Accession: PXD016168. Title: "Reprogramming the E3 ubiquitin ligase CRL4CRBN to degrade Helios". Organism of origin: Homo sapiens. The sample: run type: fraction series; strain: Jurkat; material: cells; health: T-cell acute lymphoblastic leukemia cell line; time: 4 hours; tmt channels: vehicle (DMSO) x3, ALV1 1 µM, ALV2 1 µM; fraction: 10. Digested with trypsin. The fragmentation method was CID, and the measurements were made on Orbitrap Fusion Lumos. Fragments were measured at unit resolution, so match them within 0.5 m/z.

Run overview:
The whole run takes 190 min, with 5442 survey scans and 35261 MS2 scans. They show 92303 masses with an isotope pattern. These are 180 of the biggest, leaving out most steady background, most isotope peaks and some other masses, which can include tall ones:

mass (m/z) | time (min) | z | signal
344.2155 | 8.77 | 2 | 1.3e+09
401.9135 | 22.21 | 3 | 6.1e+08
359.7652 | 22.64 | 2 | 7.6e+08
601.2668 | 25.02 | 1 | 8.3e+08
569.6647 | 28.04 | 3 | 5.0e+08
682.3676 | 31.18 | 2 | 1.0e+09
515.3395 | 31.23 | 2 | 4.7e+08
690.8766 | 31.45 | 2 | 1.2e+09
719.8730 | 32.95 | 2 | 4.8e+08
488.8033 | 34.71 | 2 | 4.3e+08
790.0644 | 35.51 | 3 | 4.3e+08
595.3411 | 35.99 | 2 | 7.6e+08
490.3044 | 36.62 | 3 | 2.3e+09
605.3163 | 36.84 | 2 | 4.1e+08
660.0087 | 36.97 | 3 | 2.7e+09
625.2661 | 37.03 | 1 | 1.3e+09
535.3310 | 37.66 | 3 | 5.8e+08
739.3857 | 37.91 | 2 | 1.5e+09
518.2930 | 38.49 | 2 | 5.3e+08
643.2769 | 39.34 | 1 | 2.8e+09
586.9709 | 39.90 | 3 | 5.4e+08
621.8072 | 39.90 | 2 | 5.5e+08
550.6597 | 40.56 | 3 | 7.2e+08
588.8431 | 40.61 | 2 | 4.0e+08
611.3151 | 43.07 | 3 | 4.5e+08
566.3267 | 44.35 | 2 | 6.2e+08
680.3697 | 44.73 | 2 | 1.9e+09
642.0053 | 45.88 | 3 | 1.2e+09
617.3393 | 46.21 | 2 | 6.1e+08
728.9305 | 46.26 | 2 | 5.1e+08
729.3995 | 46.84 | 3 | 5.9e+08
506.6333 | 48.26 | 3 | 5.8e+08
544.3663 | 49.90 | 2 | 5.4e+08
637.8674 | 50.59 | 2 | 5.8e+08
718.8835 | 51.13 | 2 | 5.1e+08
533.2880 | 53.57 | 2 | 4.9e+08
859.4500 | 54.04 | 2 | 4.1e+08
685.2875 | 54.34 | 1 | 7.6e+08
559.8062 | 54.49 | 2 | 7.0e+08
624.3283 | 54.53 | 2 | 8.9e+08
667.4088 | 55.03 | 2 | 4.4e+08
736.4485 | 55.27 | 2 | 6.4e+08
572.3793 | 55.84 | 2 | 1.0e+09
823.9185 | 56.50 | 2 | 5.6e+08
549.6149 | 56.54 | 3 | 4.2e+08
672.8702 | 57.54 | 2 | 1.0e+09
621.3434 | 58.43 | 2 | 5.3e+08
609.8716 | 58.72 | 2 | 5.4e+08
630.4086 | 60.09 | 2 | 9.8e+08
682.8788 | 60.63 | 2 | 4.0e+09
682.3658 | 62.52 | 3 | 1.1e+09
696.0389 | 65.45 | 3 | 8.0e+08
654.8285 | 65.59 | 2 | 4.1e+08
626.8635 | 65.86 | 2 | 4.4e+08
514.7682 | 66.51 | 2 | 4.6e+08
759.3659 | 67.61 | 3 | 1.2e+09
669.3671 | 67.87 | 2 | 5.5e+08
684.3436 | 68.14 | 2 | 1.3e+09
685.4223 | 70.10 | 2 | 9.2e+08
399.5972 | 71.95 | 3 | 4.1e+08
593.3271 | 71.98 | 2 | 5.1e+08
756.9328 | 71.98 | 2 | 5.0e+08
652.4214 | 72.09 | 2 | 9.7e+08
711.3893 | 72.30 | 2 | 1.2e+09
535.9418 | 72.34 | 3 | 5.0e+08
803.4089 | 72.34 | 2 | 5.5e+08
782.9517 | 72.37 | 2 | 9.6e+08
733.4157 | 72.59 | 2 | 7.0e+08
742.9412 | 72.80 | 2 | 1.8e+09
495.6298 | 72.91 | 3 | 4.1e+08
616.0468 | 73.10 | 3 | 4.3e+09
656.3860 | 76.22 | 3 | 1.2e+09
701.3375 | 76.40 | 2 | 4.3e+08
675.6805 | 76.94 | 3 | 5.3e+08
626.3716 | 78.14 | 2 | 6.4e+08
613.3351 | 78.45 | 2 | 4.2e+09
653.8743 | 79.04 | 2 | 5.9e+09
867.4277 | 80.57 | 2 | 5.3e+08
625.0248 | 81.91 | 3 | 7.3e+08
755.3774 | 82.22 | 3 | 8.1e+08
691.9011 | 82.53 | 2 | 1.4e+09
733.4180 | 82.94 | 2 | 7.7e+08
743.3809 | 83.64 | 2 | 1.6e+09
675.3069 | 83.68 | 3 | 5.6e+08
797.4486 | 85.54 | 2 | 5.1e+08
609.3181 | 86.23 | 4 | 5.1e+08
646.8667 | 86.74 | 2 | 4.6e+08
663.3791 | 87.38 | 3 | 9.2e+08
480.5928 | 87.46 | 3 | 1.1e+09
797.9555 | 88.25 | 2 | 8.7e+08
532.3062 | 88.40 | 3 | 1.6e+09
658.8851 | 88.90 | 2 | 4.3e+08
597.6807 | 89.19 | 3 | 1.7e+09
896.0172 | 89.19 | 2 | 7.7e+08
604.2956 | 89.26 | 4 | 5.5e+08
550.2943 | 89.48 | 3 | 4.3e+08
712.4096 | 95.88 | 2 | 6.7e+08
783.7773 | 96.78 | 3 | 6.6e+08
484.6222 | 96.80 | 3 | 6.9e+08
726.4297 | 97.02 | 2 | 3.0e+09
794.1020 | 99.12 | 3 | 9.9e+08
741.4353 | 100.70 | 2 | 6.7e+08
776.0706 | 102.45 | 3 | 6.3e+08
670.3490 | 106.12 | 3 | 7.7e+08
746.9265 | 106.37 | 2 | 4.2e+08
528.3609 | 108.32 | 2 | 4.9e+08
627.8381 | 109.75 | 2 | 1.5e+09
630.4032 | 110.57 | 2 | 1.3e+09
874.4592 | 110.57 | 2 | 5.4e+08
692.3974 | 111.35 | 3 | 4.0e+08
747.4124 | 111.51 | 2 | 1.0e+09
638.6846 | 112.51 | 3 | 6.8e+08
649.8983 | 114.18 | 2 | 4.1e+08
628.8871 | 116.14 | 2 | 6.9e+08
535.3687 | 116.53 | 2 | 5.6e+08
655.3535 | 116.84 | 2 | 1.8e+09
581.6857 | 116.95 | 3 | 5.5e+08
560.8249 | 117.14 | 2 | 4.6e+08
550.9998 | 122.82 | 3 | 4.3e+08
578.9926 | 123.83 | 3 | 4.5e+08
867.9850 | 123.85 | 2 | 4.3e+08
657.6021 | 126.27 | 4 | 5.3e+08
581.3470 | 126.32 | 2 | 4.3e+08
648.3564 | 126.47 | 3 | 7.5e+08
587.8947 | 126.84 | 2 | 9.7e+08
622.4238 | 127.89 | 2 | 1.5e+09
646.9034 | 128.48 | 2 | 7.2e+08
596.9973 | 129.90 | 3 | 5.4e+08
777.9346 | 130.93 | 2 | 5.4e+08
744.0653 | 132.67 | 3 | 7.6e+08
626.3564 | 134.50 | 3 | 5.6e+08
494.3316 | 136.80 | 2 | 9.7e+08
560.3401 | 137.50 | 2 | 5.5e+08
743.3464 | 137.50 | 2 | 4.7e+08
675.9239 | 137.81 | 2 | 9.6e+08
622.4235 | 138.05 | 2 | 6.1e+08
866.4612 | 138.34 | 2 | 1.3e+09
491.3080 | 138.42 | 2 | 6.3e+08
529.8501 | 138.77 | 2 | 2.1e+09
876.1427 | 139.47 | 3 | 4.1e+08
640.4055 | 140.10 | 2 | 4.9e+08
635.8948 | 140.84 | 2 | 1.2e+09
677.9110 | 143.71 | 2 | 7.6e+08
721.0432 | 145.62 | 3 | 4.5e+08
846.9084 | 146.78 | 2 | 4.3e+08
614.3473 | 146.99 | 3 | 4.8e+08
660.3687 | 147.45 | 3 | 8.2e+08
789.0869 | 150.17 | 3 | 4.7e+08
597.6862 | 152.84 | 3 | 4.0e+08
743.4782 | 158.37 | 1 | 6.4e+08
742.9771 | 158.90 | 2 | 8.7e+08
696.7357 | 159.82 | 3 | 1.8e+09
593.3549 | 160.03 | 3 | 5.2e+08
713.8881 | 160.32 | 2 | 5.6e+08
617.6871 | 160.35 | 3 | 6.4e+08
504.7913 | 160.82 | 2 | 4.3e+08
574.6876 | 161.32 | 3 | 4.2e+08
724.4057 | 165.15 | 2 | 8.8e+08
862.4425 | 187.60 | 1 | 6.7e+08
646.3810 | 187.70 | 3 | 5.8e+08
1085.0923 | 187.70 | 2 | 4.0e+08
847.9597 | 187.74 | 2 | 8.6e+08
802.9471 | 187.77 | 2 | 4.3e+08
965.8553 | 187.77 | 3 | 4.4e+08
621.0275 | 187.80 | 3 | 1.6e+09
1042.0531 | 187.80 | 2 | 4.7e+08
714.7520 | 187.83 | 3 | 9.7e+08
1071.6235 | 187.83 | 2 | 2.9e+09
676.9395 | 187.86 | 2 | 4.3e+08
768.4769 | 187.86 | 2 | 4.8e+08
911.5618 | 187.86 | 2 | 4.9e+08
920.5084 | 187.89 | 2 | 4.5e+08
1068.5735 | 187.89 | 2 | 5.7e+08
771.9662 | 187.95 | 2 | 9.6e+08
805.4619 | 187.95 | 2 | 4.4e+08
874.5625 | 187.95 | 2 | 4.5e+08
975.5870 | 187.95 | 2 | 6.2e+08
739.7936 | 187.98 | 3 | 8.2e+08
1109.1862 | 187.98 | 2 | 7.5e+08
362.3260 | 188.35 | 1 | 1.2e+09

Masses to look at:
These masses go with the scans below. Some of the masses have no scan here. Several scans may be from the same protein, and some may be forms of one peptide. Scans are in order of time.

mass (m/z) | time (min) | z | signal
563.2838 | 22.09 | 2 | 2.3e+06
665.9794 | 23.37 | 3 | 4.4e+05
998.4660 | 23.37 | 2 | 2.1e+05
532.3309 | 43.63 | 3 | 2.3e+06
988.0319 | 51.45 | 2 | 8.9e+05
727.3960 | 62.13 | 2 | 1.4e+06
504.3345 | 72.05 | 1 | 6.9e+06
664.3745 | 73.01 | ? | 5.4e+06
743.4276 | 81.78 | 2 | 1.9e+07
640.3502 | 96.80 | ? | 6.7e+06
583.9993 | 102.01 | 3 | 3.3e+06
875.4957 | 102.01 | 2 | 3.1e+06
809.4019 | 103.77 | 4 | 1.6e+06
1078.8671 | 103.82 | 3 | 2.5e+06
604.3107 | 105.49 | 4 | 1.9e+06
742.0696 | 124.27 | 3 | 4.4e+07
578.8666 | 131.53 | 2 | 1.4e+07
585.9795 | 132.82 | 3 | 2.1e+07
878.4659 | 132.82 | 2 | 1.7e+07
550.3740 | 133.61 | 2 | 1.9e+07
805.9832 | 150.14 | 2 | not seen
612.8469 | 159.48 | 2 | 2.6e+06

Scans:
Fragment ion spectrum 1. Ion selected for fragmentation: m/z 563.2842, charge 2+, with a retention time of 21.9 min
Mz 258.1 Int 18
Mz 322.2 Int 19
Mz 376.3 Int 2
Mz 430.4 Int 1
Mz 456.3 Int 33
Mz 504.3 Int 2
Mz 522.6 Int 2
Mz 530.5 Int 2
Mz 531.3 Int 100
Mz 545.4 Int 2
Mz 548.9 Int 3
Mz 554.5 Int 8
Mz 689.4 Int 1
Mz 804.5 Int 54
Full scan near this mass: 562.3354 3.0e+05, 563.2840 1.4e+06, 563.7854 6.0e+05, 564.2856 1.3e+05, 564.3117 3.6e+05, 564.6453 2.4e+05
Top candidate: [+229.1629]-NTLMDM[+15.9949]R
Estimated probability: 0.90
Labelled peaks:
  322.2 y2
  530.5 a3
  554.5 precursor-H2O++
  689.4 b4
  804.5 b5

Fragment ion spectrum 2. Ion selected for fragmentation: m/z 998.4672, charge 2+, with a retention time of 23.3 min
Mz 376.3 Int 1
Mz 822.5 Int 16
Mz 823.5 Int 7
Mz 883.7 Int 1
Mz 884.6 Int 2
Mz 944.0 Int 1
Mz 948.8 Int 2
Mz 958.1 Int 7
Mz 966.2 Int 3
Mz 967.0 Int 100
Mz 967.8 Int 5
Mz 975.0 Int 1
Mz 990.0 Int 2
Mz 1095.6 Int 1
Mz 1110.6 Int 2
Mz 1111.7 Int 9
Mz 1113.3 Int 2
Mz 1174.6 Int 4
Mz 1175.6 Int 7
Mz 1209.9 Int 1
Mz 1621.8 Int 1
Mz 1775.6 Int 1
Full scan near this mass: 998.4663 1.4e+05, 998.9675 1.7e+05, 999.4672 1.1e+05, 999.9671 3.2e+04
Top candidate: [+229.1629]-SSSSEDGSM[+15.9949]GSFSEK[+229.1629]
Estimated probability: 0.90
Labelled peaks:
  822.5 b6
  823.5 b6 isotope
  966.2 b8
  1174.6 y9

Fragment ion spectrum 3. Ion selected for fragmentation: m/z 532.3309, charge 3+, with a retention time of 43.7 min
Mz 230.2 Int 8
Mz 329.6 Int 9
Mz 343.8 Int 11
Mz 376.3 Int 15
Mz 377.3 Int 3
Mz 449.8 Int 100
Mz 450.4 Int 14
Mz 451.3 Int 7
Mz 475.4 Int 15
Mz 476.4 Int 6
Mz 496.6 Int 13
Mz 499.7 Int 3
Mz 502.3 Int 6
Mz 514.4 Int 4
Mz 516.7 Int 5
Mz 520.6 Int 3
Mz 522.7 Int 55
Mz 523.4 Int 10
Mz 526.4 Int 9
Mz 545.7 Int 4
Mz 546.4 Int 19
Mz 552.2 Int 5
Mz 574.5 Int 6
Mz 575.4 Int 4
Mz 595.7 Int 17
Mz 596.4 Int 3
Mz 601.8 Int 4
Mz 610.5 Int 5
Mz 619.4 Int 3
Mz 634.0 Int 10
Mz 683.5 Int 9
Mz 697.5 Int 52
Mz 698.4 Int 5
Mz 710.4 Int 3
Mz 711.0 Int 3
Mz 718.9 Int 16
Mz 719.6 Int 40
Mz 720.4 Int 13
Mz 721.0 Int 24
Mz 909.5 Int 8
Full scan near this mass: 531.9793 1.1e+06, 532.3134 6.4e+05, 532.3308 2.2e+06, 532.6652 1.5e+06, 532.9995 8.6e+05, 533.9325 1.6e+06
Top candidate: [+229.1629]-VK[+229.1629]PDSSFK[+229.1629]
Estimated probability: 0.99
Labelled peaks:
  343.8 b2++
  376.3 y1
  377.3 y1 isotope
  449.8 b4++
  523.4 y2
  526.4 precursor-H2O+++
  634.0 y7++
  697.5 y4
  698.4 y4 isotope
  909.5 y6

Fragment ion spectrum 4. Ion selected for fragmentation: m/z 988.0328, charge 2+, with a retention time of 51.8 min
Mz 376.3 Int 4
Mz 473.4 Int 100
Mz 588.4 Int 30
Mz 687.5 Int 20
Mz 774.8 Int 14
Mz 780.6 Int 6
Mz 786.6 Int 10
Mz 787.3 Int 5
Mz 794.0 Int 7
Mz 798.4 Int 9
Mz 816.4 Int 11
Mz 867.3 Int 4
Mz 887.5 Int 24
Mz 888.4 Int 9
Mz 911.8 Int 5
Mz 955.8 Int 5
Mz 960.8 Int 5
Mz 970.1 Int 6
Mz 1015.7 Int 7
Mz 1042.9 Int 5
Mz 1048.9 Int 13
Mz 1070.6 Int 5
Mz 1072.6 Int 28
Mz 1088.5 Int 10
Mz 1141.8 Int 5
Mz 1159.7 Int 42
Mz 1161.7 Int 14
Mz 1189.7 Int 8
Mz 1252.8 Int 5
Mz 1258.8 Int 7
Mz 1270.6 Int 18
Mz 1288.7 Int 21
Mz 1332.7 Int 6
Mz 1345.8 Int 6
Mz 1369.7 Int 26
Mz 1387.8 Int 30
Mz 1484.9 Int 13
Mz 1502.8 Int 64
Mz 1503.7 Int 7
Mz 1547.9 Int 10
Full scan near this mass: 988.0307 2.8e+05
Top candidate: LSQVSDSVSGQTVVDPK[+229.1629]
Estimated probability: 0.99
Labelled peaks:
  376.3 y1
  473.4 y2
  588.4 y3
  687.5 y4
  774.8 y13++
  786.6 y5
  798.4 b8-H2O
  816.4 b8
  887.5 y6
  888.4 y6 isotope
  1015.7 y7
  1070.6 b11-H2O
  1072.6 y8
  1088.5 b11
  1141.8 y9-H2O
  1159.7 y9
  1189.7 b12
  1258.8 y10
  1270.6 b13-H2O
  1288.7 b13
  1345.8 y11
  1369.7 b14-H2O
  1387.8 b14
  1484.9 b15-H2O
  1502.8 b15
  1503.7 b15 isotope
  1547.9 y13

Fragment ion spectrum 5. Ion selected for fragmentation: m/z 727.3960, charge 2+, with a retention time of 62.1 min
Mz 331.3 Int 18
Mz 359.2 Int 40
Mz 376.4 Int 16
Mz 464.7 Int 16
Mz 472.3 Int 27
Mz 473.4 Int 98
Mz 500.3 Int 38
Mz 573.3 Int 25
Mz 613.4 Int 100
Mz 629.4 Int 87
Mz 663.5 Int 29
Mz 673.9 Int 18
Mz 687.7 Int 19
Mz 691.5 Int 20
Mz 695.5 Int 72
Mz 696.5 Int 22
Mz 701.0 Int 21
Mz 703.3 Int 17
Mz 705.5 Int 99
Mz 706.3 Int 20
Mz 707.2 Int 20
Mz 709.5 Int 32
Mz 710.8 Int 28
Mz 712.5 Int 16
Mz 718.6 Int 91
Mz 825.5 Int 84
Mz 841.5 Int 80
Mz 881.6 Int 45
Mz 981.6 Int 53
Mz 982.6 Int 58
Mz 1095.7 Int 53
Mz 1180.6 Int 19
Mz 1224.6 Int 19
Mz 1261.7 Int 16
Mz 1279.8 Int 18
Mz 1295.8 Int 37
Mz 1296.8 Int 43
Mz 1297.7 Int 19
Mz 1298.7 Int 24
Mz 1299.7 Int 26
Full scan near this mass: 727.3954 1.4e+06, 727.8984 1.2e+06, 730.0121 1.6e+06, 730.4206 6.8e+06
Top candidate: [+229.1629]-ELTGGGTTFSVR
Estimated probability: 0.99
Labelled peaks:
  331.3 a1
  359.2 b1
  472.3 b2
  573.3 b3
  687.7 b5
  718.6 precursor-H2O++
  881.6 y9
  982.6 y10
  1095.7 y11
  1180.6 b10
  1261.7 b11-H2O
  1279.8 b11

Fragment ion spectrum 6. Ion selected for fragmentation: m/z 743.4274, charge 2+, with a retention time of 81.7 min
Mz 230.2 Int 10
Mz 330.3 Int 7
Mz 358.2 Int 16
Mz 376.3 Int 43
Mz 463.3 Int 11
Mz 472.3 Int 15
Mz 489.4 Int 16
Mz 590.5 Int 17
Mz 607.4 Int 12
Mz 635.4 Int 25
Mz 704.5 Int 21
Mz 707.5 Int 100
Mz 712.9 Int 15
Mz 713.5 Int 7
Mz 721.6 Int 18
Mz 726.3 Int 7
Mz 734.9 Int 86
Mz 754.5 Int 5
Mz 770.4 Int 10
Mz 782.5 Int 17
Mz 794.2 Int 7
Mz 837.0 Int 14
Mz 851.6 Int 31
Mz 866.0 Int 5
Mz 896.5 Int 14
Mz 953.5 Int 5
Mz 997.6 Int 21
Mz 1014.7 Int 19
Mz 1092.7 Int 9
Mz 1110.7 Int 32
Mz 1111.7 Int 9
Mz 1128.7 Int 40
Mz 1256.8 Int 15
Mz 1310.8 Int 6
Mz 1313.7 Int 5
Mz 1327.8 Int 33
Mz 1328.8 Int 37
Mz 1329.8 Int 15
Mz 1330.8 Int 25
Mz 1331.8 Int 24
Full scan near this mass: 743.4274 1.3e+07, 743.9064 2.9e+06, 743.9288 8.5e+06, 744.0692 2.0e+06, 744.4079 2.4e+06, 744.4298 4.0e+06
Top candidate: [+229.1629]-QNYFNTIK[+229.1629]
Estimated probability: 0.99
Labelled peaks:
  330.3 a1
  358.2 b1
  376.3 y1
  472.3 b2
  489.4 y2
  590.5 y3
  607.4 a3
  635.4 b3
  704.5 y4
  734.9 precursor-H2O++
  754.5 a4
  782.5 b4
  851.6 y5
  896.5 b5
  997.6 b6
  1014.7 y6
  1092.7 b7-H2O
  1110.7 b7
  1128.7 y7

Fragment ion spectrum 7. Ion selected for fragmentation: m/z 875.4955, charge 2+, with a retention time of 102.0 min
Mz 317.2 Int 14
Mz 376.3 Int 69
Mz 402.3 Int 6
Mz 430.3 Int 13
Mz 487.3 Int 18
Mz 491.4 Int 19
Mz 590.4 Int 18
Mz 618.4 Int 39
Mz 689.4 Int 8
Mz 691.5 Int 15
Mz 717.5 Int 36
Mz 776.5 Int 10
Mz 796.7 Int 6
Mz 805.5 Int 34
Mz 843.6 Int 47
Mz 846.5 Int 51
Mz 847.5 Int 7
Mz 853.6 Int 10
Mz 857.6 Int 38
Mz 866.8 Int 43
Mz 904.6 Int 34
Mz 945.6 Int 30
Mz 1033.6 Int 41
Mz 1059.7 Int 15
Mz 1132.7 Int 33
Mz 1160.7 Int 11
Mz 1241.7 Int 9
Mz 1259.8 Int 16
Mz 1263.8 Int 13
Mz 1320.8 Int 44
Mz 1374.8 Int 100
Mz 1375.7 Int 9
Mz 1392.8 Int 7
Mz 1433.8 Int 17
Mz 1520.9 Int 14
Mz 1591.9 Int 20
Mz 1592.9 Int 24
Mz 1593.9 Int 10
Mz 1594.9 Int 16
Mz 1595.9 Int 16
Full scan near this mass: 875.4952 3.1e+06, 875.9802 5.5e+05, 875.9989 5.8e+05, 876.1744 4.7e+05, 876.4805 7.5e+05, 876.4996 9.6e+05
Top candidate: [+229.1629]-SIGMVEVNTVDK[+229.1629]
Estimated probability: 0.99
Labelled peaks:
  317.2 b1
  376.3 y1
  402.3 a2
  430.3 b2
  487.3 b3
  491.4 y2
  590.4 y3
  618.4 b4
  689.4 a5
  691.5 y4
  717.5 b5
  805.5 y5
  846.5 b6
  847.5 b6 isotope
  866.8 precursor-H2O++
  904.6 y6
  945.6 b7
  1033.6 y7
  1059.7 b8
  1132.7 y8
  1160.7 b9
  1241.7 b10-H2O
  1259.8 b10
  1263.8 y9
  1320.8 y10
  1374.8 b11
  1375.7 b11 isotope
  1433.8 y11

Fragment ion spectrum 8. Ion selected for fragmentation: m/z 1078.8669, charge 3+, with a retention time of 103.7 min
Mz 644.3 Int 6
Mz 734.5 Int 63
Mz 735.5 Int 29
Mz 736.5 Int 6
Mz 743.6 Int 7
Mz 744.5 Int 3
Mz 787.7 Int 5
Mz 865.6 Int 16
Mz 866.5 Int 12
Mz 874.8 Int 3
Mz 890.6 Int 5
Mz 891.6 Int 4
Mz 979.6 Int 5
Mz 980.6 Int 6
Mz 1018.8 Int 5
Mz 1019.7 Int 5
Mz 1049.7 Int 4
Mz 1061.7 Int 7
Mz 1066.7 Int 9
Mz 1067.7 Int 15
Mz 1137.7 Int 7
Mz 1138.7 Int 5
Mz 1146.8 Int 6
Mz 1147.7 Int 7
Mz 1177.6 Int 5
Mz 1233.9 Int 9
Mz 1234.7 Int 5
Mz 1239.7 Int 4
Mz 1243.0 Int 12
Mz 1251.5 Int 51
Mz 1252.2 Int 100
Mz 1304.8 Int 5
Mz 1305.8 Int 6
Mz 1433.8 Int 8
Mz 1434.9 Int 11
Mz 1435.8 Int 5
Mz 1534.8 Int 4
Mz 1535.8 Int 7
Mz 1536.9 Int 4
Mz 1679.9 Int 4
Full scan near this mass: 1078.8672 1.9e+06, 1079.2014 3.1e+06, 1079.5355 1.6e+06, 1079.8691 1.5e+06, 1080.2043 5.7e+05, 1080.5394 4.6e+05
Top candidate: [+229.1629]-ATIEVFQQSAETGSSSGSTASNMPSSSK[+229.1629]
Estimated probability: 0.99
Labelled peaks:
  644.3 b4
  734.5 y5
  735.5 y5 isotope
  743.6 b5
  744.5 b5 isotope
  865.6 y6
  890.6 b6
  979.6 y7
  1018.8 b7
  1066.7 y8
  1137.7 y9
  1138.7 y9 isotope
  1146.8 b8
  1233.9 b9
  1234.7 b9 isotope
  1251.5 b23++
  1304.8 b10
  1433.8 b11
  1534.8 b12

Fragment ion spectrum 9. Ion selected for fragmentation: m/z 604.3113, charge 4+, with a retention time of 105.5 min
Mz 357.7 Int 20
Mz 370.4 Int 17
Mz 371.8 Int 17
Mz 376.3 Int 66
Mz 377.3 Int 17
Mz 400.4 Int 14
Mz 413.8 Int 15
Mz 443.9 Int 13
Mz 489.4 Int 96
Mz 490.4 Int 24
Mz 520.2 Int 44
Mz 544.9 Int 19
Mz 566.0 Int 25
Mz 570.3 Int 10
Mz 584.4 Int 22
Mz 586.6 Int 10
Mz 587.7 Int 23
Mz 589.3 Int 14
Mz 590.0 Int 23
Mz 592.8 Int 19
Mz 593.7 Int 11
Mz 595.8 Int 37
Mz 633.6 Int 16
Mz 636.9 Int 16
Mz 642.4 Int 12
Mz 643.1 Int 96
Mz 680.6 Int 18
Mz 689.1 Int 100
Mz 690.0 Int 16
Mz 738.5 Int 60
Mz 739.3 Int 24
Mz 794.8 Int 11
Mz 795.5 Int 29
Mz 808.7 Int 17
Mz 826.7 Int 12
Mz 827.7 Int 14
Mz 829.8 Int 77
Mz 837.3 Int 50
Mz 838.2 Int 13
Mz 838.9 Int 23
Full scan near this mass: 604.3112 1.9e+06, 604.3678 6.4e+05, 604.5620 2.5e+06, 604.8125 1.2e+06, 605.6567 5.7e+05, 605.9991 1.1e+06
Top candidate: [+229.1629]-C[+57.0215]NTHGSEDMDVISHLIK[+229.1629]
Estimated probability: 0.99
Labelled peaks:
  370.4 y4++
  371.8 b4++
  376.3 y1
  377.3 y1 isotope
  400.4 b5++
  443.9 b6++
  489.4 y2
  490.4 y2 isotope
  520.2 y7++
  566.0 b8++
  643.1 y9++
  689.1 b10++
  738.5 b11++
  794.8 b12++
  808.7 y12++
  826.7 y5
  837.3 y13++

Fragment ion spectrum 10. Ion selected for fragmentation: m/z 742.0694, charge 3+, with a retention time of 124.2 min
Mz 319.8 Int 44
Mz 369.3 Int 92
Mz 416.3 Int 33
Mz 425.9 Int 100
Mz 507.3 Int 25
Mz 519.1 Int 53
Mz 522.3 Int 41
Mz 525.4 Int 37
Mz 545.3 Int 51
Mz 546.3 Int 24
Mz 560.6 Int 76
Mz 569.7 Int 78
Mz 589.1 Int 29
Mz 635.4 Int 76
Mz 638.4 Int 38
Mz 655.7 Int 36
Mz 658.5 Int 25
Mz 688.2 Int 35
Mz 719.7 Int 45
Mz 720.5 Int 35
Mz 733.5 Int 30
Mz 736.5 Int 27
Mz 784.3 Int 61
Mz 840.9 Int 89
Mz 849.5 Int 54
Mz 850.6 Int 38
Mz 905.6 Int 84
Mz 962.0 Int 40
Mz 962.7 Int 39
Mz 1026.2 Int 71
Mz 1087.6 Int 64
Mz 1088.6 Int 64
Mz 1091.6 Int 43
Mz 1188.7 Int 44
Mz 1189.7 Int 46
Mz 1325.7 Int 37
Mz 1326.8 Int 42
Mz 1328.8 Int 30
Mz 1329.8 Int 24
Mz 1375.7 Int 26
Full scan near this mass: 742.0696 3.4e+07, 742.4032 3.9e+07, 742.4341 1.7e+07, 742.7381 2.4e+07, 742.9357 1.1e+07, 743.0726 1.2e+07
Top candidate: [+229.1629]-GTHIVLWTGDQELELQR
Estimated probability: 0.99
Labelled peaks:
  319.8 b4++
  369.3 b5++
  416.3 y3
  425.9 b6++
  519.1 b7++
  525.4 b3
  545.3 y4
  546.3 y4 isotope
  560.6 b8-H2O++
  569.7 b8++
  589.1 b9-H2O++
  638.4 b4
  655.7 b10++
  658.5 y5
  688.2 y11++
  719.7 b11++
  736.5 precursor-H2O+++
  784.3 b12++
  840.9 b13++
  962.0 b15++
  1087.6 y9
  1188.7 y10

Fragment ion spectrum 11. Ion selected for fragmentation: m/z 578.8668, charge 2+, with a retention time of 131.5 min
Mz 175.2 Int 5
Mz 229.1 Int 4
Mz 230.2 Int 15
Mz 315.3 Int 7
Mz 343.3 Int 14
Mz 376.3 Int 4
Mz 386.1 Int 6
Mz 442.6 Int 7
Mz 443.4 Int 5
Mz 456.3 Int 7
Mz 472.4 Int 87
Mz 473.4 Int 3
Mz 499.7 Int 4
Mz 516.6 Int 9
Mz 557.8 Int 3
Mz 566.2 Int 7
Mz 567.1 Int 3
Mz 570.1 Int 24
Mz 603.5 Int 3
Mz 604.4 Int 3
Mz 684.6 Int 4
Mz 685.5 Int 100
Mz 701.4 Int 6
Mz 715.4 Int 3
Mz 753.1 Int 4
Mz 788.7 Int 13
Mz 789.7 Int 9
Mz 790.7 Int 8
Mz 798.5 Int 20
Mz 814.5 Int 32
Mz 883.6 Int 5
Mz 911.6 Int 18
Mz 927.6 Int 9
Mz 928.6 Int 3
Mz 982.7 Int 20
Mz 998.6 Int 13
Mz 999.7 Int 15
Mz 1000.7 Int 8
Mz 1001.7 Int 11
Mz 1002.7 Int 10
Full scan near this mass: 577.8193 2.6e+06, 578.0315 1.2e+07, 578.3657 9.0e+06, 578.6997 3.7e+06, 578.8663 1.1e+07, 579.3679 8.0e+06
Top candidate: [+229.1629]-IINDLLAR
Estimated probability: 0.99
Labelled peaks:
  175.2 y1
  229.1 y2-NH3
  315.3 a1
  343.3 b1
  456.3 b2
  472.4 y4
  473.4 y4 isotope
  570.1 precursor-H2O++
  685.5 b4
  701.4 y6
  798.5 b5
  814.5 y7
  883.6 a6
  911.6 b6
  982.7 b7

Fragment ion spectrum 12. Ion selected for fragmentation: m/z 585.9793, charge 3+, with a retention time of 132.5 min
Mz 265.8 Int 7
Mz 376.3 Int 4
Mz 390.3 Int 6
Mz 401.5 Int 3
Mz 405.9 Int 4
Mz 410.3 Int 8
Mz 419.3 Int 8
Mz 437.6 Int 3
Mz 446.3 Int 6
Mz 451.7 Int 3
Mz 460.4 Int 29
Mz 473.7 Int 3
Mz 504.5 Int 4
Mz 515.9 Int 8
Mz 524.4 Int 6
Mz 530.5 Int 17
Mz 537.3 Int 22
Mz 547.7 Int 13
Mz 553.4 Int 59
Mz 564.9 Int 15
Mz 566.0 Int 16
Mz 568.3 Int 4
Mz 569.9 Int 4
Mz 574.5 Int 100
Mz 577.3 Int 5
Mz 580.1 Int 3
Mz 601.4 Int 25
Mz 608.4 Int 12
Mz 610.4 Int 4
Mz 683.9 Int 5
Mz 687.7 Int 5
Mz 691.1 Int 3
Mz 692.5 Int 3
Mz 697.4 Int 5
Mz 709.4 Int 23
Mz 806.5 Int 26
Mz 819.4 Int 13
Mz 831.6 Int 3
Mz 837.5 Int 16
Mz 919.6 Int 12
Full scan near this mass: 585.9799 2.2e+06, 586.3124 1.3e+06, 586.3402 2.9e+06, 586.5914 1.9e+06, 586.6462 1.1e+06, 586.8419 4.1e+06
Top candidate: [+229.1629]-TFVDNIQTAFNTR
Estimated probability: 0.99
Labelled peaks:
  390.3 y3
  410.3 y7-H2O++
  419.3 y7++
  460.4 b2-H2O or b6++
  537.3 y4
  566.0 b8-H2O++
  574.5 b8++
  577.3 b3
  601.4 b9-H2O++
  608.4 y5
  610.4 b9++
  683.9 b10++
  692.5 b4
  709.4 y6
  806.5 b5
  819.4 y7-H2O
  837.5 y7
  919.6 b6

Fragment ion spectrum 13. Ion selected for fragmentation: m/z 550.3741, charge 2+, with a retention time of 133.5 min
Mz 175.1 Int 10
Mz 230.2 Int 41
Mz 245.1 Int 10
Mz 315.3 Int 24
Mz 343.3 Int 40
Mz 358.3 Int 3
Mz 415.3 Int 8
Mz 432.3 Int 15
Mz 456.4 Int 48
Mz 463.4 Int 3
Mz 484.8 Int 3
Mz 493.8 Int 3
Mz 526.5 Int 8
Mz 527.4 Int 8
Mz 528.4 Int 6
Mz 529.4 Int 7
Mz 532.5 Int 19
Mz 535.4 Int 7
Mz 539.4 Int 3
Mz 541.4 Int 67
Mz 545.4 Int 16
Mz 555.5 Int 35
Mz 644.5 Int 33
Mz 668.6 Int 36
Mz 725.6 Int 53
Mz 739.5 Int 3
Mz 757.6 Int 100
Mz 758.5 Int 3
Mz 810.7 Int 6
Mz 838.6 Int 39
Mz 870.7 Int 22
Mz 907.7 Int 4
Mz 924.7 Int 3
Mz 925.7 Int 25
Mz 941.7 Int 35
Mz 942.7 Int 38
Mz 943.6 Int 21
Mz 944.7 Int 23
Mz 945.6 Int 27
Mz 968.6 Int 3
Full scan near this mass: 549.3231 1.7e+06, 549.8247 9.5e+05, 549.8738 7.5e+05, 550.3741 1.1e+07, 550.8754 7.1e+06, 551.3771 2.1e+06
Top candidate: [+229.1629]-ILVIGLSR
Estimated probability: 0.99
Labelled peaks:
  175.1 y1
  245.1 y2-NH3
  315.3 a1
  343.3 b1
  358.3 y3-NH3
  415.3 y4-NH3
  432.3 y4
  456.4 b2
  541.4 precursor-H2O++
  545.4 y5
  555.5 b3
  644.5 y6
  668.6 b4
  725.6 b5
  739.5 y7-H2O
  757.6 y7
  758.5 y7 isotope
  810.7 a6
  838.6 b6
  907.7 b7-H2O
  925.7 b7

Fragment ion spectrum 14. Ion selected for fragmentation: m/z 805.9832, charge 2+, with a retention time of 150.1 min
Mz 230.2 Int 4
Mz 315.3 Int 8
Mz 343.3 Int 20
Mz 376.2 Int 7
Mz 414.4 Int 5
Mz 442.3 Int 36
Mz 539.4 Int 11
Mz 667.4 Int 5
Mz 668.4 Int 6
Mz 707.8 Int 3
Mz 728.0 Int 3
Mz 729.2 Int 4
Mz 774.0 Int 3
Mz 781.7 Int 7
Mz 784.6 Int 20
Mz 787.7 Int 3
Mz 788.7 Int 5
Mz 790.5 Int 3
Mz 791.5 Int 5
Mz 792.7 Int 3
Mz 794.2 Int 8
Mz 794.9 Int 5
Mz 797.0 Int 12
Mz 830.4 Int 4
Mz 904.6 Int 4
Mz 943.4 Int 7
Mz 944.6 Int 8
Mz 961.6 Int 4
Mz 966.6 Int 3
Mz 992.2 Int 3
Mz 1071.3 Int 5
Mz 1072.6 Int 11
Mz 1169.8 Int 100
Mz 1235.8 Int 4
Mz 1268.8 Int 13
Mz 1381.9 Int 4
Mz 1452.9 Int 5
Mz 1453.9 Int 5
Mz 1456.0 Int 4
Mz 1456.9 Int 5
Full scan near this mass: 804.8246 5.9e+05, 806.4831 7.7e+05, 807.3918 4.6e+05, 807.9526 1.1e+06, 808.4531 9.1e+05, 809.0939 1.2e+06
Top candidate: [+229.1629]-LVPGAYLEYK[+229.1629]
Estimated probability: 0.99
Labelled peaks:
  315.3 a1
  343.3 b1
  376.2 y1
  414.4 a2
  442.3 b2
  539.4 y2 or b3
  667.4 b5
  668.4 y3
  781.7 y4
  797.0 precursor-H2O++
  830.4 b6
  944.6 y5
  1072.6 y7 or b8
  1169.8 y8
  1235.8 b9
  1268.8 y9

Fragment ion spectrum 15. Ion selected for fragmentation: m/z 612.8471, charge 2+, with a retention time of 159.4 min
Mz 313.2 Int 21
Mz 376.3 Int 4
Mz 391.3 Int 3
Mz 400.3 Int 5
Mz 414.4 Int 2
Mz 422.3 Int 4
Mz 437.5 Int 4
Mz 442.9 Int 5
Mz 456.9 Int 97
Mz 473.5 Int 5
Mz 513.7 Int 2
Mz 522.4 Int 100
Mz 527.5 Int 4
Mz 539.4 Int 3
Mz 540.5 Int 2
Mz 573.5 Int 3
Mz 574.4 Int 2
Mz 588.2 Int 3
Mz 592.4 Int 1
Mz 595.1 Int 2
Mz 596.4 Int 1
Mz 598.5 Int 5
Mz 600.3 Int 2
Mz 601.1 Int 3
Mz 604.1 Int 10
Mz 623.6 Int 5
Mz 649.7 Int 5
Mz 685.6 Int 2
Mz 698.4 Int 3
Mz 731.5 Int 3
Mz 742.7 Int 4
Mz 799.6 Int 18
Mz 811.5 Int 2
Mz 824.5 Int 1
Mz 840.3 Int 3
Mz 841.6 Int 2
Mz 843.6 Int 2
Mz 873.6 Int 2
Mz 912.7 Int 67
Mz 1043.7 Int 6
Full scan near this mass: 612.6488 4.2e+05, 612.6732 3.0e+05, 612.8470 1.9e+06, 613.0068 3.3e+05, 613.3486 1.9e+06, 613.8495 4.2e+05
Top candidate: [+229.1629]-AIIASNIMY
Estimated probability: 0.99
Labelled peaks:
  313.2 y2
  414.4 b2
  527.5 b3
  598.5 b4
  604.1 precursor-H2O++
  685.6 b5
  698.4 y6
  799.6 b6
  811.5 y7
  912.7 b7
  1043.7 b8

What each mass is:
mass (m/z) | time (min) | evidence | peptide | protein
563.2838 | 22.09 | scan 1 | [+229.1629]-NTLMDM[+15.9949]R | PRPF6
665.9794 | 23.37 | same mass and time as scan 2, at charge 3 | [+229.1629]-SSSSEDGSM[+15.9949]GSFSEK[+229.1629] | EMC1
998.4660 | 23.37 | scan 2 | [+229.1629]-SSSSEDGSM[+15.9949]GSFSEK[+229.1629] | EMC1
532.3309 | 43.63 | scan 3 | [+229.1629]-VK[+229.1629]PDSSFK[+229.1629] | EMC1
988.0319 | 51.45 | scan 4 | LSQVSDSVSGQTVVDPK[+229.1629] | PRPF6
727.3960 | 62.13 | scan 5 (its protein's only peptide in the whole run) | [+229.1629]-ELTGGGTTFSVR | BRD1 (rests on one peptide)
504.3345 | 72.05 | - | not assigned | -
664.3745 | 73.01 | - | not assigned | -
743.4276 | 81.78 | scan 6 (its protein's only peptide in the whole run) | [+229.1629]-QNYFNTIK[+229.1629] | MGAT4A (rests on one peptide)
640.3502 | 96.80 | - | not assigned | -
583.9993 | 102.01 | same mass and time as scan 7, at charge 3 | [+229.1629]-SIGMVEVNTVDK[+229.1629] | DNA2
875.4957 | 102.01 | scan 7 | [+229.1629]-SIGMVEVNTVDK[+229.1629] | DNA2
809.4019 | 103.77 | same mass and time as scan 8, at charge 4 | [+229.1629]-ATIEVFQQSAETGSSSGSTASNMPSSSK[+229.1629] | MED12
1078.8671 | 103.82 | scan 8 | [+229.1629]-ATIEVFQQSAETGSSSGSTASNMPSSSK[+229.1629] | MED12
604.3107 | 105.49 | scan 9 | [+229.1629]-C[+57.0215]NTHGSEDMDVISHLIK[+229.1629] | INTS1
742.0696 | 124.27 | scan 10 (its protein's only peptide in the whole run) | [+229.1629]-GTHIVLWTGDQELELQR | TIMELESS (rests on one peptide)
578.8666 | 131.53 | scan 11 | [+229.1629]-IINDLLAR | DNA2
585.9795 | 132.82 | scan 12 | [+229.1629]-TFVDNIQTAFNTR | INTS1
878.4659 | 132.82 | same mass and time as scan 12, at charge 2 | [+229.1629]-TFVDNIQTAFNTR | INTS1
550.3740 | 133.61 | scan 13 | [+229.1629]-ILVIGLSR | INTS1
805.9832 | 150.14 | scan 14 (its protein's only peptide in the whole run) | [+229.1629]-LVPGAYLEYK[+229.1629] | TADA2A (rests on one peptide)
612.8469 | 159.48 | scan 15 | [+229.1629]-AIIASNIMY | XPO1

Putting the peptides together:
- Scans 1 and 4: 2 peptides of Pre-mRNA-processing factor 6 (PRPF6, O94906). These scans cover residues 248-271 of its 941 residues.
- Scans 2 and 3: 2 peptides of ER membrane protein complex subunit 1 (EMC1, Q8N766). These scans cover residues 345-359 and 564-571 of its 993 residues.
- Scans 7 and 11: 2 peptides of DNA replication ATP-dependent helicase/nuclease DNA2 (DNA2, P51530). These scans cover residues 949-968 of its 1060 residues.
- Scans 9, 12 and 13: 3 peptides of Integrator complex subunit 1 (INTS1, Q8N201). These scans cover residues 248-260, 395-411 and 656-663 of its 2190 residues.